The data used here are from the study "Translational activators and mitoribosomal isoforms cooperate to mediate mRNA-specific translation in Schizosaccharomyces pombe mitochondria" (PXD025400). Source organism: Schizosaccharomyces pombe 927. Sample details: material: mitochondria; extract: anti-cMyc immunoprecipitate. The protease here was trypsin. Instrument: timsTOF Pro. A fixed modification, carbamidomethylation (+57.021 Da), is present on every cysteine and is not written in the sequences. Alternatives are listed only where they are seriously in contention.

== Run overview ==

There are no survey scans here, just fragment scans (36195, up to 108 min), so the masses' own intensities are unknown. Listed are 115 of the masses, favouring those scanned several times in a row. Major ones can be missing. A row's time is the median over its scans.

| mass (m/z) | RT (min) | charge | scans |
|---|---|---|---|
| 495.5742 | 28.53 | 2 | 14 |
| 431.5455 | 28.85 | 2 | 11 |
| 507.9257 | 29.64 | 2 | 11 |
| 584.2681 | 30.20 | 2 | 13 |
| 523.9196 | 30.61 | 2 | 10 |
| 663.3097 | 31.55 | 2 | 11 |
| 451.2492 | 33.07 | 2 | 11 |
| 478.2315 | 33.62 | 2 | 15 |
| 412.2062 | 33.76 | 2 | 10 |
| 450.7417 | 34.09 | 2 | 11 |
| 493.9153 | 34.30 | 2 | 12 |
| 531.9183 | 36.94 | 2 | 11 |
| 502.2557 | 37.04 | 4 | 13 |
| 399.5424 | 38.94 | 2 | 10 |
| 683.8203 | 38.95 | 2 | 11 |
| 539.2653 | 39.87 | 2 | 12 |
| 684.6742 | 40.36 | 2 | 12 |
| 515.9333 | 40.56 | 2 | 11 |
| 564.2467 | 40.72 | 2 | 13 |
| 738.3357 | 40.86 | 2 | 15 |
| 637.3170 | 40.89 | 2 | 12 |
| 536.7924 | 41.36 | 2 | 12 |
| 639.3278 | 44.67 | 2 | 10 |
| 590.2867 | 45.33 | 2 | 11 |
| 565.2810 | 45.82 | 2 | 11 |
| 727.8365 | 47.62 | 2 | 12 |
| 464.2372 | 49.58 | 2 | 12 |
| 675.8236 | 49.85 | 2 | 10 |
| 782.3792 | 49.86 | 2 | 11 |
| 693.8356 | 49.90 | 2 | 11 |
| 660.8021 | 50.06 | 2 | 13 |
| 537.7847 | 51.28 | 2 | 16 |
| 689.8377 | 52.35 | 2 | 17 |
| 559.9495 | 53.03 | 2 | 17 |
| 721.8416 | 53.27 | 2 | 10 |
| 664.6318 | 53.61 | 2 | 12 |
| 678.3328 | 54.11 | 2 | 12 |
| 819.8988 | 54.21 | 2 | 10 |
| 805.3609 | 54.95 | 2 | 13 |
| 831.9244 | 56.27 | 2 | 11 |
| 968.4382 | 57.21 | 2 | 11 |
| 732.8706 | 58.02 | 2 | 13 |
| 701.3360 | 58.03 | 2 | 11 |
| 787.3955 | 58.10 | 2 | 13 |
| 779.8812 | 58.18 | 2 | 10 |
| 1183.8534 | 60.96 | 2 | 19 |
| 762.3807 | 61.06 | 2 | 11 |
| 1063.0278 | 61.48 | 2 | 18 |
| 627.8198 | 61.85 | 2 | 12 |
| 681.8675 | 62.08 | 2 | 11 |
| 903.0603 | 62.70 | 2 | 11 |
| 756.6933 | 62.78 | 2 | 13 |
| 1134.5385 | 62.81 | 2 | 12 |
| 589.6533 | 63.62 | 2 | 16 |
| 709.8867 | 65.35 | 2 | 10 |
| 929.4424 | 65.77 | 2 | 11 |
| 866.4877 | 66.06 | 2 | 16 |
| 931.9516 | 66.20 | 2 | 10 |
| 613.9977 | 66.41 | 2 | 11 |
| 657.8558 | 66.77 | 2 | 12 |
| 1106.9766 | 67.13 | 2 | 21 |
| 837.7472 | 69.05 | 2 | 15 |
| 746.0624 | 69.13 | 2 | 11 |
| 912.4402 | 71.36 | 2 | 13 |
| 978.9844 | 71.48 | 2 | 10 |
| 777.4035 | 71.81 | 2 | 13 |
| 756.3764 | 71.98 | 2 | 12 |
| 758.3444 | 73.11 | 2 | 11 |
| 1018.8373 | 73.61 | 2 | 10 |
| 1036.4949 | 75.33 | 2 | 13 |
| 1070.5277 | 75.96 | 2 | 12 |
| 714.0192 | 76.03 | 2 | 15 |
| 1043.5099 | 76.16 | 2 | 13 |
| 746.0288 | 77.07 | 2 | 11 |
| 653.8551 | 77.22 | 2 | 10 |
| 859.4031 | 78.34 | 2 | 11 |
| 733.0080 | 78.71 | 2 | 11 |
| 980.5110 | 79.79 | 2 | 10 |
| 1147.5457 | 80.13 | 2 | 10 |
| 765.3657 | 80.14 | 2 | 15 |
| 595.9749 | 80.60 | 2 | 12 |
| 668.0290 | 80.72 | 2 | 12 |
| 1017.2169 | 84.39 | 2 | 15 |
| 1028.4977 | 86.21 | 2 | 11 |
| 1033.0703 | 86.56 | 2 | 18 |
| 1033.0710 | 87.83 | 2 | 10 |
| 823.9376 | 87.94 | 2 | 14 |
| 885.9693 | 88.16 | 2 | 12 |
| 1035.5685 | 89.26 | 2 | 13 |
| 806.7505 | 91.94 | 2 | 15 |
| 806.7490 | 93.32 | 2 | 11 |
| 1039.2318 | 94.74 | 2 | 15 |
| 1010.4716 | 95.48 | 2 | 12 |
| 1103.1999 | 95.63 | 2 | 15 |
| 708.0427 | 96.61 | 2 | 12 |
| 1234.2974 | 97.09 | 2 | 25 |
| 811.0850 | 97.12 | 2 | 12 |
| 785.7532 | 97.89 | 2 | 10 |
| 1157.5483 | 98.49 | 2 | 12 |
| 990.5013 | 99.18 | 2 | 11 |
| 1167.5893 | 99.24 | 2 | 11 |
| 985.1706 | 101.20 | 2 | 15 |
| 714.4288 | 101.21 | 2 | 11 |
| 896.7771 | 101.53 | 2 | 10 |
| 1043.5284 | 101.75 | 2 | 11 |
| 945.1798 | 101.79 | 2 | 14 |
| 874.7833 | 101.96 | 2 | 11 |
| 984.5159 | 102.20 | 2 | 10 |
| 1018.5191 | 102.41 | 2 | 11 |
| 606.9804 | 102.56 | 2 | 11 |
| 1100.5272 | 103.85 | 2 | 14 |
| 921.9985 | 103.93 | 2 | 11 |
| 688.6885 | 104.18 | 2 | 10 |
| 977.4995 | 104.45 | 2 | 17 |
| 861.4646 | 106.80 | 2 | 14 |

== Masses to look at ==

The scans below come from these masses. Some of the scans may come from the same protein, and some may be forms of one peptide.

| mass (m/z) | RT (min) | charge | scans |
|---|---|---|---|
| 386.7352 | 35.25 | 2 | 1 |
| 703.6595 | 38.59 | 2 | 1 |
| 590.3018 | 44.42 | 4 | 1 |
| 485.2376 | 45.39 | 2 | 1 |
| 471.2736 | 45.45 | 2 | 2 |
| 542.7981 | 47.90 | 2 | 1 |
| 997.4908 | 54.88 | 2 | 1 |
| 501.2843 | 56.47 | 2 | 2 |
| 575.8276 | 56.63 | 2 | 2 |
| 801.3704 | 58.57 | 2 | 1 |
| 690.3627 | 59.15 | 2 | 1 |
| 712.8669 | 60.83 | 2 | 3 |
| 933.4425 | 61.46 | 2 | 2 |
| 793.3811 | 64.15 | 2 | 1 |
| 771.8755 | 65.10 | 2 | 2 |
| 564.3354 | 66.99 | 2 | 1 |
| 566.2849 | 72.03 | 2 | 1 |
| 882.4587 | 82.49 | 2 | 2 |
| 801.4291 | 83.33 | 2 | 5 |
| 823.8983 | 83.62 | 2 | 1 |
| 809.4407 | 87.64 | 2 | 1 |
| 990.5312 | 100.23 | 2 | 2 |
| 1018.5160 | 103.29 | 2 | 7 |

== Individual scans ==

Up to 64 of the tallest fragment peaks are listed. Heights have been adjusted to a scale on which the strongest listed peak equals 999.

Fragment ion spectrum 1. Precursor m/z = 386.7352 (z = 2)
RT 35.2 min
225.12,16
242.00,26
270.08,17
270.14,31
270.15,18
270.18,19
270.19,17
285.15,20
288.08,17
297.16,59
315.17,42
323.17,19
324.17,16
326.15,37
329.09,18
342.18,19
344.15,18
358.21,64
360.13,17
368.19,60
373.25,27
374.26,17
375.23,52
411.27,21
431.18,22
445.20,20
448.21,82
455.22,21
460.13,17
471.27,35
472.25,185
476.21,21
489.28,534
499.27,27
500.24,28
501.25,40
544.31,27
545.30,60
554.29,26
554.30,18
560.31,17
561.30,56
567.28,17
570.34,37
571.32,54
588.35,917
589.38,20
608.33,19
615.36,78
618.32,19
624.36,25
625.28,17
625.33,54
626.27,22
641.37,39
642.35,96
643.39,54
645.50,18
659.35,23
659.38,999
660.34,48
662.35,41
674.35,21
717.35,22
Assigned peaks: [(375.23, "y3"), (489.28, "y4"), (588.35, "y5"), (659.38, "y6"), (358.21, "y3-NH3"), (471.27, "y4-H2O"), (472.25, "y4-NH3"), (570.34, "y5-H2O"), (571.32, "y5-NH3"), (641.37, "y6-H2O"), (642.35, "y6-NH3"), (285.15, "int. AVN"), (297.16, "int. VNT-H2O"), (315.17, "int. VNT")]
Putative peptide: IAVNTVR (near certain, 98%)
Protein: Deadenylation-dependent mRNA-decapping factor pdc2 (pdc2, O42958)

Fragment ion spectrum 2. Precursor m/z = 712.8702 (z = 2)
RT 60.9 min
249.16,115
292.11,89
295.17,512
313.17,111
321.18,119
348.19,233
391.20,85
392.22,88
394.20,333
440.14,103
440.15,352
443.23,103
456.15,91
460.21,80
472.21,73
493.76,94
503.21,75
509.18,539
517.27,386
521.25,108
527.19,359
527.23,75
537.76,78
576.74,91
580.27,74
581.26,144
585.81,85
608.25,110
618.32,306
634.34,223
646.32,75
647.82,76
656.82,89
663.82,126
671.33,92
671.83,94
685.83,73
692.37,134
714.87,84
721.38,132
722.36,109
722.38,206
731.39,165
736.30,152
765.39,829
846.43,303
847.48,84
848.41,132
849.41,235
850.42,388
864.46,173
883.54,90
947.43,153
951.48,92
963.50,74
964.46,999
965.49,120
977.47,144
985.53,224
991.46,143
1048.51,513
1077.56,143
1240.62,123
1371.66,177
Assigned peaks: [(321.18, "y3"), (392.22, "y4"), (521.25, "y5"), (634.34, "y6"), (721.38, "y7"), (850.42, "y8"), (964.46, "y9"), (1077.56, "y10"), (1240.62, "y11"), (348.19, "b3"), (947.43, "y9-NH3"), (391.20, "int. YIN")]
Putative peptide: ALYINESLEASSK (near certain, 99%)
Protein: Deadenylation-dependent mRNA-decapping factor pdc2 (pdc2, O42958)

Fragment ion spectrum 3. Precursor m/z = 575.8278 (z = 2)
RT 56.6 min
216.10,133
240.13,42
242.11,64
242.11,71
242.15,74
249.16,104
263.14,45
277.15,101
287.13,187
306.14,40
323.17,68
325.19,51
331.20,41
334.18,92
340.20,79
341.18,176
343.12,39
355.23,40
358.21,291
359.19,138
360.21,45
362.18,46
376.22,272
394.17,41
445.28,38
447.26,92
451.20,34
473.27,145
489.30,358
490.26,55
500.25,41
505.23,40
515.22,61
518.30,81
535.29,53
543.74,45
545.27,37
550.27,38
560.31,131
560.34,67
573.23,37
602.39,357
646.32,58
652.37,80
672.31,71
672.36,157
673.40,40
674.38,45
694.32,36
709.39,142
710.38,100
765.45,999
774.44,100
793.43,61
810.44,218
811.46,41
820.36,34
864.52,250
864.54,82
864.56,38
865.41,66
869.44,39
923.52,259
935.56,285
Assigned peaks: [(376.22, "y3"), (489.30, "y4"), (602.39, "y5"), (765.45, "y6"), (864.52, "y7"), (935.56, "y8"), (216.10, "b2"), (287.13, "b3"), (358.21, "y3-H2O"), (359.19, "y3-NH3"), (242.15, "int. IQ"), (249.16, "int. YL-CO"), (263.14, "int. VY"), (277.15, "int. YL"), (334.18, "int. AVY"), (355.23, "int. LIQ"), (447.26, "int. AVYL"), (518.30, "int. YLIQ")]
Putative peptide: TNAVYLIQTK (near certain, 99%)
Protein: Deadenylation-dependent mRNA-decapping factor pdc2 (pdc2, O42958)
Apparently also in the isolation window: VQITGYGTALK [z=2] - y6 652.37, y7 709.39, y8 810.44, y9 923.52

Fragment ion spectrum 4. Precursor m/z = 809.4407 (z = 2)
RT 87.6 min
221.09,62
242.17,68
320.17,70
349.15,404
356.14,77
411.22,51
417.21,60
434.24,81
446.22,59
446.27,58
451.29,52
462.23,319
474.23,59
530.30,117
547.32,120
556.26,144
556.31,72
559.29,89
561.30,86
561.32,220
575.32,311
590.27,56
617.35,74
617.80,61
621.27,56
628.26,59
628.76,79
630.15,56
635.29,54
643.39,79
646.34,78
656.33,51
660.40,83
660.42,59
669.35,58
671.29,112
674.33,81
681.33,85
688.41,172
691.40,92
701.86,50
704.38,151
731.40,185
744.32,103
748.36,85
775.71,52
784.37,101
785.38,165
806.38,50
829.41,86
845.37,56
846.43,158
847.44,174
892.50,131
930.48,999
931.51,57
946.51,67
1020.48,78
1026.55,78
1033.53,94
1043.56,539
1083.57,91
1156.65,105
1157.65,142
Assigned peaks: [(617.35, "y5"), (704.38, "y6"), (417.21, "y7++"), (930.48, "y8"), (1043.56, "y9"), (1156.65, "y10"), (221.09, "b2"), (349.15, "b3"), (462.23, "b4"), (575.32, "b5"), (688.41, "b6"), (1026.55, "y9-NH3"), (434.24, "a4"), (547.32, "a5"), (660.40, "a6"), (556.26, "int. PESEL"), (671.29, "int. PESELD"), (1157.65, "y10 M+1")]
Putative peptide: GYQILLPESELDLK (near certain, 99%)
Protein: Mitochondrial translation factor sls1 (sls1, Q9UT03)

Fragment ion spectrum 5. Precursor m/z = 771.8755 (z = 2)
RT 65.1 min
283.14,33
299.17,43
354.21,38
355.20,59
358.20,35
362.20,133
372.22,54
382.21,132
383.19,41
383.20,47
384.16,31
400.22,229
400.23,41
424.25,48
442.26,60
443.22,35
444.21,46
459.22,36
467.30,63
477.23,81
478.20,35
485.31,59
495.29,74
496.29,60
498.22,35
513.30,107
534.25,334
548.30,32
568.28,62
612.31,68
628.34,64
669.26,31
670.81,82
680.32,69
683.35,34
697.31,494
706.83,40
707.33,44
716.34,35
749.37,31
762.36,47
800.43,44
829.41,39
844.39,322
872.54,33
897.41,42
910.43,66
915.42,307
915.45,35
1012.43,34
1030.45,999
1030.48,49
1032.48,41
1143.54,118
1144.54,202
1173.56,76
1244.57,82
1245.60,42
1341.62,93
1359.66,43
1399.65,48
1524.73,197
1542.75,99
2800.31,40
Assigned peaks: [(362.20, "y4"), (477.23, "y5"), (534.25, "y6"), (697.31, "y7"), (844.39, "y8"), (915.42, "y9"), (1030.45, "y10"), (1143.54, "y11"), (1244.57, "y12"), (299.17, "b3"), (400.22, "b4"), (513.30, "b5"), (628.34, "b6"), (459.22, "y5-H2O"), (897.41, "y9-H2O"), (1012.43, "y10-H2O"), (1341.62, "y13-NH3"), (670.81, "y13-H2O++"), (706.83, "y14-NH3++"), (382.21, "b4-H2O"), (383.20, "b4-NH3"), (495.29, "b5-H2O"), (496.29, "b5-NH3"), (829.41, "b8-NH3"), (485.31, "a5"), (1542.75, "p"), (444.21, "int. NTID"), (707.33, "y14-NH3++ M+1")]
Putative peptide: IANTIDAFYGDAGSK (near certain, 99%)
Protein: Protein hob3 (hob3, Q9UUM7)

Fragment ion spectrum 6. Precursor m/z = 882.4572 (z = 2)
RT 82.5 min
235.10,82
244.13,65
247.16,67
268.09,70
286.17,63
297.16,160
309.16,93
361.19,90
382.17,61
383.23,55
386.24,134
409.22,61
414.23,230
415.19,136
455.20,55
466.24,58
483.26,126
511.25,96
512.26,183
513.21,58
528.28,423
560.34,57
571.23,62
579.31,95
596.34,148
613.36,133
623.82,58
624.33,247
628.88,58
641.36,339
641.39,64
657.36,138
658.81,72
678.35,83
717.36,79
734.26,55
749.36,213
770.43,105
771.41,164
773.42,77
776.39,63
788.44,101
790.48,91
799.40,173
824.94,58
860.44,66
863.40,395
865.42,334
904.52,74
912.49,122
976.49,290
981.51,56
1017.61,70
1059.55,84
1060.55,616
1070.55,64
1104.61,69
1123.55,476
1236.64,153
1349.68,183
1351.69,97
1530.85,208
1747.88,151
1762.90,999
Assigned peaks: [(361.19, "y3"), (749.36, "y7"), (863.40, "y8"), (976.49, "y9"), (1123.55, "y10"), (1236.64, "y11"), (414.23, "b4"), (528.28, "b5"), (641.36, "b6"), (788.44, "b7"), (799.40, "y8-CH4SO"), (912.49, "y9-CH4SO"), (1059.55, "y10-CH4SO"), (297.16, "b3-H2O"), (511.25, "b5-NH3"), (624.33, "b6-NH3"), (770.43, "b7-H2O"), (771.41, "b7-NH3"), (386.24, "a4"), (415.19, "int. SNVN")]
Putative peptide: ISNVNLFLNAM[+15.9949]GLDAR (very likely, 90%)
Protein: Deadenylation-dependent mRNA-decapping factor pdc2 (pdc2, O42958)

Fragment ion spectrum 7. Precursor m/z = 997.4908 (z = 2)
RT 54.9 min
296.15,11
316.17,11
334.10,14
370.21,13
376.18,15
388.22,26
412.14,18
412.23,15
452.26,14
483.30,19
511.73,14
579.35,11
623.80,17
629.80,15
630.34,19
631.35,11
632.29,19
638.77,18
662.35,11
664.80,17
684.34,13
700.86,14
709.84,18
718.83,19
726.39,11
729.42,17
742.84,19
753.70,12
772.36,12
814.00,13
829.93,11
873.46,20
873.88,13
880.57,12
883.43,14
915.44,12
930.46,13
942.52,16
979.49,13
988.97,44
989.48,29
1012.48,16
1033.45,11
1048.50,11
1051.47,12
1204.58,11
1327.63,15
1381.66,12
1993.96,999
Assigned peaks: [(662.35, "y5"), (632.29, "y10++"), (388.22, "b4"), (630.34, "b6"), (1204.58, "b11"), (316.17, "y2-NH3"), (623.80, "y10-NH3++"), (370.21, "b4-H2O"), (483.30, "b5-H2O"), (930.46, "b9-NH3"), (772.36, "b14-NH3++"), (915.44, "b16-H2O++"), (988.97, "p-NH3++")]
Putative peptide: KASTLETTDQEQIDTWK (very likely, 90%)
Protein: Deadenylation-dependent mRNA-decapping factor pdc2 (pdc2, O42958)

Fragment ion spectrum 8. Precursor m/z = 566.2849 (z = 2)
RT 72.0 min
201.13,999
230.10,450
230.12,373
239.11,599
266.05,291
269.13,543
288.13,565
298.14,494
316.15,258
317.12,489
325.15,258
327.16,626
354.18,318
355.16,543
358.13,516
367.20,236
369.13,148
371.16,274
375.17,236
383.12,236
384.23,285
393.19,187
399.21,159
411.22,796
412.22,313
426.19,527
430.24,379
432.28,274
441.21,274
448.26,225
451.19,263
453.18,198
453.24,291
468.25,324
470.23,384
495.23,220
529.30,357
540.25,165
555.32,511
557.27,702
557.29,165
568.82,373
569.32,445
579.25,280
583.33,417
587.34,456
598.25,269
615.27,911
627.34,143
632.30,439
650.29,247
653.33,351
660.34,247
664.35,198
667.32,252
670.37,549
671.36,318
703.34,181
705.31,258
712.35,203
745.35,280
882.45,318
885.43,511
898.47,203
Assigned peaks: [(632.30, "y6"), (703.34, "y7"), (316.15, "b3"), (557.29, "b6"), (670.37, "b7"), (898.47, "b9"), (557.27, "y5-H2O"), (615.27, "y6-NH3"), (885.43, "y9-H2O"), (298.14, "b3-H2O"), (411.22, "b4-H2O"), (201.13, "a2"), (529.30, "a6")]
Putative peptide: DLSIAGLNNSQ (near certain, 99%)
Protein: Protein hob3 (hob3, Q9UUM7)

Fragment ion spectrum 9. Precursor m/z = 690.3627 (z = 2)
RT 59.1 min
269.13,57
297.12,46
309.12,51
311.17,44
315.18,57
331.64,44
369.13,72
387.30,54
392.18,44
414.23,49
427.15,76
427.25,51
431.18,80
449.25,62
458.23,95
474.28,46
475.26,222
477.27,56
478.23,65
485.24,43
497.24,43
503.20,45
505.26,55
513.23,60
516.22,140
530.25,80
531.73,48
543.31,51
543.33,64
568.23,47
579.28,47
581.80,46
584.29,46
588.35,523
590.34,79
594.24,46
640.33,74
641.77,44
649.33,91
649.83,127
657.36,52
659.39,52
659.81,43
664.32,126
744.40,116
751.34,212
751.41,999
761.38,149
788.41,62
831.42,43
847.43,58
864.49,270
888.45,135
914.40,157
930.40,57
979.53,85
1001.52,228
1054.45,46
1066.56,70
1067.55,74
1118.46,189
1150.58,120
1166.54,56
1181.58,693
Assigned peaks: [(475.26, "y4"), (588.35, "y5"), (751.41, "y6"), (864.49, "y7"), (979.53, "y8"), (1066.56, "y9"), (1181.58, "y10"), (516.22, "b5"), (458.23, "y4-NH3"), (431.18, "int. DSDL"), (1067.55, "y9 M+1")]
Putative peptide: VVDSDLYITQAR (near certain, 99%)
Protein: Tetratricopeptide repeat protein 1 (tpr1, O42668)

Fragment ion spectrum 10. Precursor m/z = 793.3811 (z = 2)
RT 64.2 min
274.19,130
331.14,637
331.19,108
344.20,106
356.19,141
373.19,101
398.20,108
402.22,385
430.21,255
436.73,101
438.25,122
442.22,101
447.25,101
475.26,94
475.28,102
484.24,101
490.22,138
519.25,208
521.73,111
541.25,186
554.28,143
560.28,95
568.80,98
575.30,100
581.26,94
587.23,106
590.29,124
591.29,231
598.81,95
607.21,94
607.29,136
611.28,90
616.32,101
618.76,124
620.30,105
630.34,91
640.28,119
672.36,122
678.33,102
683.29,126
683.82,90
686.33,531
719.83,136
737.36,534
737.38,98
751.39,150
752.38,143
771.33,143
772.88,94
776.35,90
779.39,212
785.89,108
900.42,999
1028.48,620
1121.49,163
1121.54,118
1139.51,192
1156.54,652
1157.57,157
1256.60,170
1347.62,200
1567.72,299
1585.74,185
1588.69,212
Assigned peaks: [(274.19, "y2"), (475.26, "y4"), (590.29, "y5"), (737.36, "y6"), (900.42, "y7"), (1028.48, "y8"), (1156.54, "y9"), (331.14, "b3"), (430.21, "b4"), (686.33, "b6"), (1139.51, "y9-NH3"), (683.82, "y11-NH3++"), (541.25, "b5-NH3"), (402.22, "a4"), (1585.74, "p"), (356.19, "int. QVQ")]
Putative peptide: MAQVQQYFDNSVR (near certain, 99%)
Protein: Protein hob3 (hob3, Q9UUM7)

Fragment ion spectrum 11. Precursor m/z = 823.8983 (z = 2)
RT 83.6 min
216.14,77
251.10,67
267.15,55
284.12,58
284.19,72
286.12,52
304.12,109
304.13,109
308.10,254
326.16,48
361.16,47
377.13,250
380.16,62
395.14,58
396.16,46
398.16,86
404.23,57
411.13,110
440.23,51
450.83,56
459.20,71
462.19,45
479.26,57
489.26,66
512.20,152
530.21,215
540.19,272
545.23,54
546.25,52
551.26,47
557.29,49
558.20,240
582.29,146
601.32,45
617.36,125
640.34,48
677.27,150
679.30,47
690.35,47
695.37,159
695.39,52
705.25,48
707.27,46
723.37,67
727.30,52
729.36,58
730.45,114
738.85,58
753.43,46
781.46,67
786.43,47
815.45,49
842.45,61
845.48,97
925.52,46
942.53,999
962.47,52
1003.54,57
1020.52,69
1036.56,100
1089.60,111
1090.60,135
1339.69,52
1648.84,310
Assigned peaks: [(617.36, "y6"), (730.45, "y7"), (845.48, "y8"), (942.53, "y9"), (1089.60, "y10"), (1339.69, "y12"), (308.10, "b2"), (395.14, "b3"), (558.20, "b4"), (925.52, "y9-NH3"), (377.13, "b3-H2O"), (540.19, "b4-H2O"), (411.13, "int. CSY"), (582.29, "int. PDINAA"), (1090.60, "y10 M+1")]
Putative peptide: FCSYFPDINAAITK (near certain, 99%)
Protein: Protein hob3 (hob3, Q9UUM7)

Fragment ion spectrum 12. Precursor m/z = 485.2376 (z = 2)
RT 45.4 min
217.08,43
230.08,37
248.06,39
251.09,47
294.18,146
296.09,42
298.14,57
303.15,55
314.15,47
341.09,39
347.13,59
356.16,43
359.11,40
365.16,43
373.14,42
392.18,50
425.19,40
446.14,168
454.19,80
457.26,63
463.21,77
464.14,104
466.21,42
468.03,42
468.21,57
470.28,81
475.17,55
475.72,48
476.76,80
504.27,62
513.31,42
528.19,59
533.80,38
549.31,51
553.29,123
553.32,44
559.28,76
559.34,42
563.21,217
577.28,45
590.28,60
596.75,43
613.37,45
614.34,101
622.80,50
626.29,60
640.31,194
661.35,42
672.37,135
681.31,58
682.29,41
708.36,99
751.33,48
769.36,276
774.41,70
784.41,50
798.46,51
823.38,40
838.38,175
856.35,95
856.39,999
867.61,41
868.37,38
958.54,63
Assigned peaks: [(294.18, "y2"), (553.29, "y4"), (640.31, "y5"), (769.36, "y6"), (856.39, "y7"), (823.38, "b7"), (838.38, "y7-H2O"), (464.14, "int. SESC")]
Putative peptide: ISESCVFK (near certain, 99%)
Protein: Mitochondrial import inner membrane translocase subunit tim22 (tim22, P87146)

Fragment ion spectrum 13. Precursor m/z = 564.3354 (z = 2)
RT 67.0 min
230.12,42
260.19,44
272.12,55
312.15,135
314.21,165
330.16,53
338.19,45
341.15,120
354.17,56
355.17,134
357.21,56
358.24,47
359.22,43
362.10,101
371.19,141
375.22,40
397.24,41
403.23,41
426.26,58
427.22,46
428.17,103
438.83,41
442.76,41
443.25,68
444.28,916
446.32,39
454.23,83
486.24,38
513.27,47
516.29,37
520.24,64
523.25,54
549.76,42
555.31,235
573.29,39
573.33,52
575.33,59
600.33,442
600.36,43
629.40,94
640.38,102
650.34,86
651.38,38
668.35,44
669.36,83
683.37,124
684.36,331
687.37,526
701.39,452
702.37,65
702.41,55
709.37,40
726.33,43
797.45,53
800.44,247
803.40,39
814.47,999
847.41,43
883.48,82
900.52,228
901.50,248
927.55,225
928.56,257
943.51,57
Assigned peaks: [(260.19, "y2"), (444.28, "y4"), (573.33, "y5"), (701.39, "y6"), (814.47, "y7"), (927.55, "y8"), (314.21, "b3"), (555.31, "y5-H2O"), (683.37, "y6-H2O"), (684.36, "y6-NH3"), (797.45, "y7-NH3"), (427.22, "int. EPSL"), (928.56, "y8 M+1")]
Putative peptide: SLILQEPSLK (near certain, 99%)
Protein: Small ribosomal subunit protein uS9m (mrps9, O14006)

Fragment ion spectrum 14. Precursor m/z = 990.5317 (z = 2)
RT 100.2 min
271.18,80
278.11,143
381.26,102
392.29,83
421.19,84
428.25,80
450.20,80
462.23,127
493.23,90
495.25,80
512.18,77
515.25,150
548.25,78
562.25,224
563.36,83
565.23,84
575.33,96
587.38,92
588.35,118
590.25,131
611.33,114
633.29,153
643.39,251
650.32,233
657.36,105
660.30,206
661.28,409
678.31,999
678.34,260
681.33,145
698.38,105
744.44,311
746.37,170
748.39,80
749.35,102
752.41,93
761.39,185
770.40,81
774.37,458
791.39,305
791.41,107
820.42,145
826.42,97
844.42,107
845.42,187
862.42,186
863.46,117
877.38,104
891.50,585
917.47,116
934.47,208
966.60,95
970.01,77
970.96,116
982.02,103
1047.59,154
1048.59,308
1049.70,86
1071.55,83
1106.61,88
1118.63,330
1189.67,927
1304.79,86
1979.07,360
Assigned peaks: [(643.39, "y7"), (744.44, "y8"), (891.50, "y9"), (1047.59, "y11"), (1118.63, "y12"), (1189.67, "y13"), (493.23, "b4"), (678.31, "b6"), (791.39, "b7"), (862.42, "b8"), (590.25, "b5-NH3"), (660.30, "b6-H2O"), (661.28, "b6-NH3"), (774.37, "b7-NH3"), (844.42, "b8-H2O"), (845.42, "b8-NH3"), (1071.55, "b11-H2O"), (650.32, "a6"), (982.02, "p-NH3++"), (278.11, "int. YN"), (462.23, "int. IYNA")]
Putative peptide: TDIYNAIAAGVFTGGALAVR (very likely, 90%)
Protein: Mitochondrial import inner membrane translocase subunit tim22 (tim22, P87146)

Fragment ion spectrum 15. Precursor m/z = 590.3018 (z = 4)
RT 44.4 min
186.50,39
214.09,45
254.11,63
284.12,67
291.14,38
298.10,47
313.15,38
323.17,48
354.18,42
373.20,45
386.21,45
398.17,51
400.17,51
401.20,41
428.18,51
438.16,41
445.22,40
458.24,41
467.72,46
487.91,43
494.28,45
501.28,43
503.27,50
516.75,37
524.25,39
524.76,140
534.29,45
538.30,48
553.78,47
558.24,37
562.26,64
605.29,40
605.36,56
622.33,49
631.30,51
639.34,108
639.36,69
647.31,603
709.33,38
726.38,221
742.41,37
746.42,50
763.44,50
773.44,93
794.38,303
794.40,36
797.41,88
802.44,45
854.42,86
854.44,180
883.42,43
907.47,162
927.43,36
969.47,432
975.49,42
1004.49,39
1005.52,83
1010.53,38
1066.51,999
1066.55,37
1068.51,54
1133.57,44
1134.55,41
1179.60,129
Assigned peaks: no ion series assigned
Putative peptide: not identified

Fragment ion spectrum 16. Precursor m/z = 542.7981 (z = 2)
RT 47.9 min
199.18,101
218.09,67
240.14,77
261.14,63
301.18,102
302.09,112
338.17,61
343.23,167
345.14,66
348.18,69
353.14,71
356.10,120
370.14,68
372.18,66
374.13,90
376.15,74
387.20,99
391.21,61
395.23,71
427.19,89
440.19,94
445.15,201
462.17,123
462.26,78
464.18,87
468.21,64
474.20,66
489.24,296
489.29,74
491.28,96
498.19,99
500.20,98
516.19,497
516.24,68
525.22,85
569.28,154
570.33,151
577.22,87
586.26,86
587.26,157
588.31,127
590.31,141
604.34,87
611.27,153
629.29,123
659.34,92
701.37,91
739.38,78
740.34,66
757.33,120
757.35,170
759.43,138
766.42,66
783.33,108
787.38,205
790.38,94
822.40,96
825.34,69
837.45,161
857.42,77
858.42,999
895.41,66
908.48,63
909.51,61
Assigned peaks: [(343.23, "y3"), (787.38, "y7"), (858.42, "y8"), (199.18, "a2")]
Putative peptide: IIAAEEDVPK (very likely, 90%)
Protein: Small ribosomal subunit protein uS9m (mrps9, O14006)

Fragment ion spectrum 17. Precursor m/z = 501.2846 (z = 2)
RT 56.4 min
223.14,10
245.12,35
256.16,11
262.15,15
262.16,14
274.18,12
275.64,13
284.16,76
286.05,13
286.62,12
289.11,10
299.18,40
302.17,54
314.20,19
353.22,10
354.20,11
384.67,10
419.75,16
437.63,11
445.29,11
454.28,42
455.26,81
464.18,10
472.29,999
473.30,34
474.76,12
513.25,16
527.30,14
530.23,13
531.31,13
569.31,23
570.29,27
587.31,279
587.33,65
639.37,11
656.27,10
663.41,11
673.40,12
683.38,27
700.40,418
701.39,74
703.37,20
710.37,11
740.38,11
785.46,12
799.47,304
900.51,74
Assigned peaks: [(472.29, "y4"), (587.31, "y5"), (700.40, "y6"), (799.47, "y7"), (900.51, "y8"), (302.17, "b3"), (245.12, "y2-NH3"), (454.28, "y4-H2O"), (455.26, "y4-NH3"), (570.29, "y5-NH3"), (683.38, "y6-NH3"), (284.16, "b3-H2O"), (274.18, "a3")]
Putative peptide: TTVLDPISR (near certain, 99%)
Protein: Protein hob3 (hob3, Q9UUM7)

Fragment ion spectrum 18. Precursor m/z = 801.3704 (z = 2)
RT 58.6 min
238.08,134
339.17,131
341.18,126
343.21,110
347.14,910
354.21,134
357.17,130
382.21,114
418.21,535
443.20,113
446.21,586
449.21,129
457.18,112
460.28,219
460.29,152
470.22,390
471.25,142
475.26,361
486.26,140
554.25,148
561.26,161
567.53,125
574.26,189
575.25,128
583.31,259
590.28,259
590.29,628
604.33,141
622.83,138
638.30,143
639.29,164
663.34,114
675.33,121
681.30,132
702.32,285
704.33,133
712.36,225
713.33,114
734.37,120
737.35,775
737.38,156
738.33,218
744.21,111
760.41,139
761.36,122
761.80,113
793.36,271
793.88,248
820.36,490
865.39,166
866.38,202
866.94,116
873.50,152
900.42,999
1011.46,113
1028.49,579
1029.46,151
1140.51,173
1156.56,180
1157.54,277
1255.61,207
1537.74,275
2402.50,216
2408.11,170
Relative to scan 10, this peptide measures about 15.98 Da heavier. Shared peaks include that scan's y4, y5, y6, y7, y8 and y9. Moved by the same mass: that scan's b6 to 702.32.
Assigned peaks: [(475.26, "y4"), (590.29, "y5"), (737.35, "y6"), (900.42, "y7"), (1028.49, "y8"), (1156.56, "y9"), (1255.61, "y10"), (347.14, "b3"), (446.21, "b4"), (574.26, "b5"), (702.32, "b6"), (865.39, "b7"), (343.21, "y3-H2O"), (1011.46, "y8-NH3"), (382.21, "b4-CH4SO"), (418.21, "a4")]
Putative peptide: M[+15.9949]AQVQQYFDNSVR (near certain, 99%)
Protein: Protein hob3 (hob3, Q9UUM7)

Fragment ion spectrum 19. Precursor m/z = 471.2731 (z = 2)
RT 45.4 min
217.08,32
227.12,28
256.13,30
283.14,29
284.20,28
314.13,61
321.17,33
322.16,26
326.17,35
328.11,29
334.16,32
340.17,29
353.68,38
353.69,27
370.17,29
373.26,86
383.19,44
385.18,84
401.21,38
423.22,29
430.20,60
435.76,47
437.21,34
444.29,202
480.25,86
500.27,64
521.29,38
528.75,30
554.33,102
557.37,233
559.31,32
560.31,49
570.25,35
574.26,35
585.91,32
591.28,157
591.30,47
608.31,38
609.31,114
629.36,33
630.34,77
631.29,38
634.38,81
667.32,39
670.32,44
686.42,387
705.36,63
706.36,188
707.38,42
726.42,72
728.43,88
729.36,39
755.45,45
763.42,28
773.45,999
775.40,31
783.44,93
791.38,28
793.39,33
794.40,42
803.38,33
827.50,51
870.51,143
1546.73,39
Assigned peaks: [(373.26, "y3"), (444.29, "y4"), (557.37, "y5"), (686.42, "y6"), (773.45, "y7"), (870.51, "y8"), (435.76, "y8++"), (256.13, "b3"), (385.18, "b4"), (755.45, "y7-H2O"), (480.25, "b5-H2O"), (217.08, "int. SE"), (284.20, "int. IAV"), (314.13, "int. PSE")]
Putative peptide: APSEIAVVR (near certain, 99%)
Protein: Deadenylation-dependent mRNA-decapping factor pdc2 (pdc2, O42958)

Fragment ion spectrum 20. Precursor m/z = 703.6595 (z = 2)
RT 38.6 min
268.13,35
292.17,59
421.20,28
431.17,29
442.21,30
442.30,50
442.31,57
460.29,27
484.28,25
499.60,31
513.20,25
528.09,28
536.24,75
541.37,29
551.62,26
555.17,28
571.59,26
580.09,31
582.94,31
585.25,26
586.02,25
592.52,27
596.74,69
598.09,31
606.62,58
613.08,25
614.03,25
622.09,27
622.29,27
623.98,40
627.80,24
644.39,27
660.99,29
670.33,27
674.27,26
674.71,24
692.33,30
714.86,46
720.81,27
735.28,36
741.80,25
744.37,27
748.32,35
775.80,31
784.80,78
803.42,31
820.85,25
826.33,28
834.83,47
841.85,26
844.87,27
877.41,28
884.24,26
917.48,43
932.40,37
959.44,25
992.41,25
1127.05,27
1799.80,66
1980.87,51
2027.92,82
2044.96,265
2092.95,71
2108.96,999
Assigned peaks: no ion series assigned
Putative peptide: none found

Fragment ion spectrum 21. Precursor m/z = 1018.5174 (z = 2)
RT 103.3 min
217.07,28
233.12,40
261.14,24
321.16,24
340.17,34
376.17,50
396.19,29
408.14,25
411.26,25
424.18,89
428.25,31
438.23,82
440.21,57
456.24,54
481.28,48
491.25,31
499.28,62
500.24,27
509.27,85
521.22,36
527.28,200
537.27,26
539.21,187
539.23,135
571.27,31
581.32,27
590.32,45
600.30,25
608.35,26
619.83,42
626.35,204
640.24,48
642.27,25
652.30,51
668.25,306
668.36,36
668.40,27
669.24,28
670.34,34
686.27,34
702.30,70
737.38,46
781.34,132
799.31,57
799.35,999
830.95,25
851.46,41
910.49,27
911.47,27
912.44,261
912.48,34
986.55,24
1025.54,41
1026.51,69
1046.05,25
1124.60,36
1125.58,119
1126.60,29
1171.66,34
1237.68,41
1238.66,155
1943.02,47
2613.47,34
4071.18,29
Assigned peaks: no ion series assigned
Putative peptide: unknown

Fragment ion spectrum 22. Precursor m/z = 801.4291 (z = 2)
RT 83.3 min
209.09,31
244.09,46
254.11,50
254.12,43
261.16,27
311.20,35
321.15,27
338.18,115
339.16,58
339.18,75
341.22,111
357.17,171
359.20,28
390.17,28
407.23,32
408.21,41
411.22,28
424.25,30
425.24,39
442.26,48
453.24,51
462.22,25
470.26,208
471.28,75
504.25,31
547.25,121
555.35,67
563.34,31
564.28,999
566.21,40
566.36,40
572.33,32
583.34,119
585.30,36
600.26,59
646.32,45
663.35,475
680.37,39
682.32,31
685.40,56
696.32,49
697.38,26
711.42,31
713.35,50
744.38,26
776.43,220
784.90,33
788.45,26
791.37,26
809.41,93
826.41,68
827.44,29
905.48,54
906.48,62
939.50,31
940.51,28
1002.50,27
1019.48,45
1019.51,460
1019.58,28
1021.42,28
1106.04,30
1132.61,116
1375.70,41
Assigned peaks: [(338.18, "y2"), (564.28, "y4"), (663.35, "y5"), (776.43, "y6"), (905.48, "y7"), (453.24, "y7++"), (1019.51, "y8"), (1132.61, "y9"), (1375.70, "y11"), (341.22, "b3"), (470.26, "b4"), (583.34, "b5"), (697.38, "b6"), (939.50, "b8"), (321.15, "y2-NH3"), (547.25, "y4-NH3"), (646.32, "y5-NH3"), (1002.50, "y8-NH3"), (680.37, "b6-NH3"), (809.41, "b7-NH3"), (555.35, "a5"), (339.16, "int. LNE-H2O"), (357.17, "int. LNE"), (390.17, "int. PEY"), (906.48, "y7 M+1")]
Putative peptide: LLNELNEIVPEYR (near certain, 99%)
Protein: Small ribosomal subunit protein uS9m (mrps9, O14006)

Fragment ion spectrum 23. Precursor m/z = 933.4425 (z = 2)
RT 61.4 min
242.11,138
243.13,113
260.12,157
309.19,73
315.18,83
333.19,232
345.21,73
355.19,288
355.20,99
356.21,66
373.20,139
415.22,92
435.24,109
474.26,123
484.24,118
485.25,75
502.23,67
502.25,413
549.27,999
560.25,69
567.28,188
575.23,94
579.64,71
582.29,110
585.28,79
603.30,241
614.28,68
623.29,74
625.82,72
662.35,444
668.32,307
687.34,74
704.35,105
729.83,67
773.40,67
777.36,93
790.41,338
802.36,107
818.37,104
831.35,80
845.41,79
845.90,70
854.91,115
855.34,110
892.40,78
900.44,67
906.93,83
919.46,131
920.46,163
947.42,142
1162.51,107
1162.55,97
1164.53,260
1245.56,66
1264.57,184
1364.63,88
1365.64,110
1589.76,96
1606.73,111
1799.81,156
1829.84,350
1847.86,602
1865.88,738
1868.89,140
Compared with scan 7, this peptide measures about 128.10 Da lighter. Shared peaks include scan 7's y5. Shifted by that mass: that scan's b4 to 260.12 (b3 here), b6 to 502.25 (b5 here).
Assigned peaks: [(333.19, "y2"), (549.27, "y4"), (662.35, "y5"), (790.41, "y6"), (919.46, "y7"), (1162.55, "y9"), (1364.63, "y11"), (1606.73, "y13"), (260.12, "b3"), (373.20, "b4"), (502.25, "b5"), (603.30, "b6"), (704.35, "b7"), (947.42, "b9"), (315.18, "y2-H2O"), (1245.56, "y10-H2O"), (623.29, "y10-H2O++"), (1589.76, "y13-NH3"), (845.41, "y14-H2O++"), (845.90, "y14-NH3++"), (242.11, "b3-H2O"), (355.19, "b4-H2O"), (484.24, "b5-H2O"), (585.28, "b6-H2O"), (345.21, "a4"), (474.26, "a5"), (1865.88, "p"), (243.13, "int. LE"), (1365.64, "y11 M+1")]
Putative peptide: ASTLETTDQEQIDTWK (near certain, 99%)
Protein: Deadenylation-dependent mRNA-decapping factor pdc2 (pdc2, O42958)

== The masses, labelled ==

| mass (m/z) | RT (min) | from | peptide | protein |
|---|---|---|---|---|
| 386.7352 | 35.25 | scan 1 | IAVNTVR | pdc2 |
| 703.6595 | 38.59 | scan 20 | not assigned | - |
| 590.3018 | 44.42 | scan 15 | not assigned | - |
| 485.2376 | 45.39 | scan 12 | ISESCVFK | tim22 |
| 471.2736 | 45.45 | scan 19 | APSEIAVVR | pdc2 |
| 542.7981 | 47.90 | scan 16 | IIAAEEDVPK | mrps9 |
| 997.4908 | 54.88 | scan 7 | KASTLETTDQEQIDTWK | pdc2 |
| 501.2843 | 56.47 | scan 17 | TTVLDPISR | hob3 |
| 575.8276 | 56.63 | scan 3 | TNAVYLIQTK | pdc2 |
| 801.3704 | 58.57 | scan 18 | M[+15.9949]AQVQQYFDNSVR | hob3 |
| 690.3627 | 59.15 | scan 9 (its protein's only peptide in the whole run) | VVDSDLYITQAR | tpr1 (rests on one peptide) |
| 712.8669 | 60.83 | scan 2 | ALYINESLEASSK | pdc2 |
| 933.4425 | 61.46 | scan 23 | ASTLETTDQEQIDTWK | pdc2 |
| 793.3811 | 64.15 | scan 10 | MAQVQQYFDNSVR | hob3 |
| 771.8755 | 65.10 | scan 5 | IANTIDAFYGDAGSK | hob3 |
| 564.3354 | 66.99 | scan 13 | SLILQEPSLK | mrps9 |
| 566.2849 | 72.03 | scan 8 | DLSIAGLNNSQ | hob3 |
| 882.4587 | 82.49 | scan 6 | ISNVNLFLNAM[+15.9949]GLDAR | pdc2 |
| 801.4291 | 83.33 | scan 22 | LLNELNEIVPEYR | mrps9 |
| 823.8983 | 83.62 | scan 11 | FCSYFPDINAAITK | hob3 |
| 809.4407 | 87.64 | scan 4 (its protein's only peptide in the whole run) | GYQILLPESELDLK | sls1 (rests on one peptide) |
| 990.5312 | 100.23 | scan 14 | TDIYNAIAAGVFTGGALAVR | tim22 |
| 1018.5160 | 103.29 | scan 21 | not assigned | - |

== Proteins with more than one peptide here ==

- Scans 1, 2, 3, 6, 7, 19 and 23: 7 peptides of Deadenylation-dependent mRNA-decapping factor pdc2 (pdc2, O42958). These scans cover residues 417-423, 476-492, 505-517, 617-626 and 726-750 of its 754 residues.
- Scans 5, 8, 10, 11, 17 and 18: 5 peptides of Protein hob3 (hob3, Q9UUM7). These scans cover residues 70-84, 112-134, 221-233 and 254-264 of its 264 residues.
- Scans 12 and 14: 2 peptides of Mitochondrial import inner membrane translocase subunit tim22 (tim22, P87146). These scans cover residues 42-49 and 128-147 of its 175 residues.
- Scans 13, 16 and 22: 3 peptides of Small ribosomal subunit protein uS9m (mrps9, O14006). These scans cover residues 65-74, 102-114 and 227-236 of its 271 residues.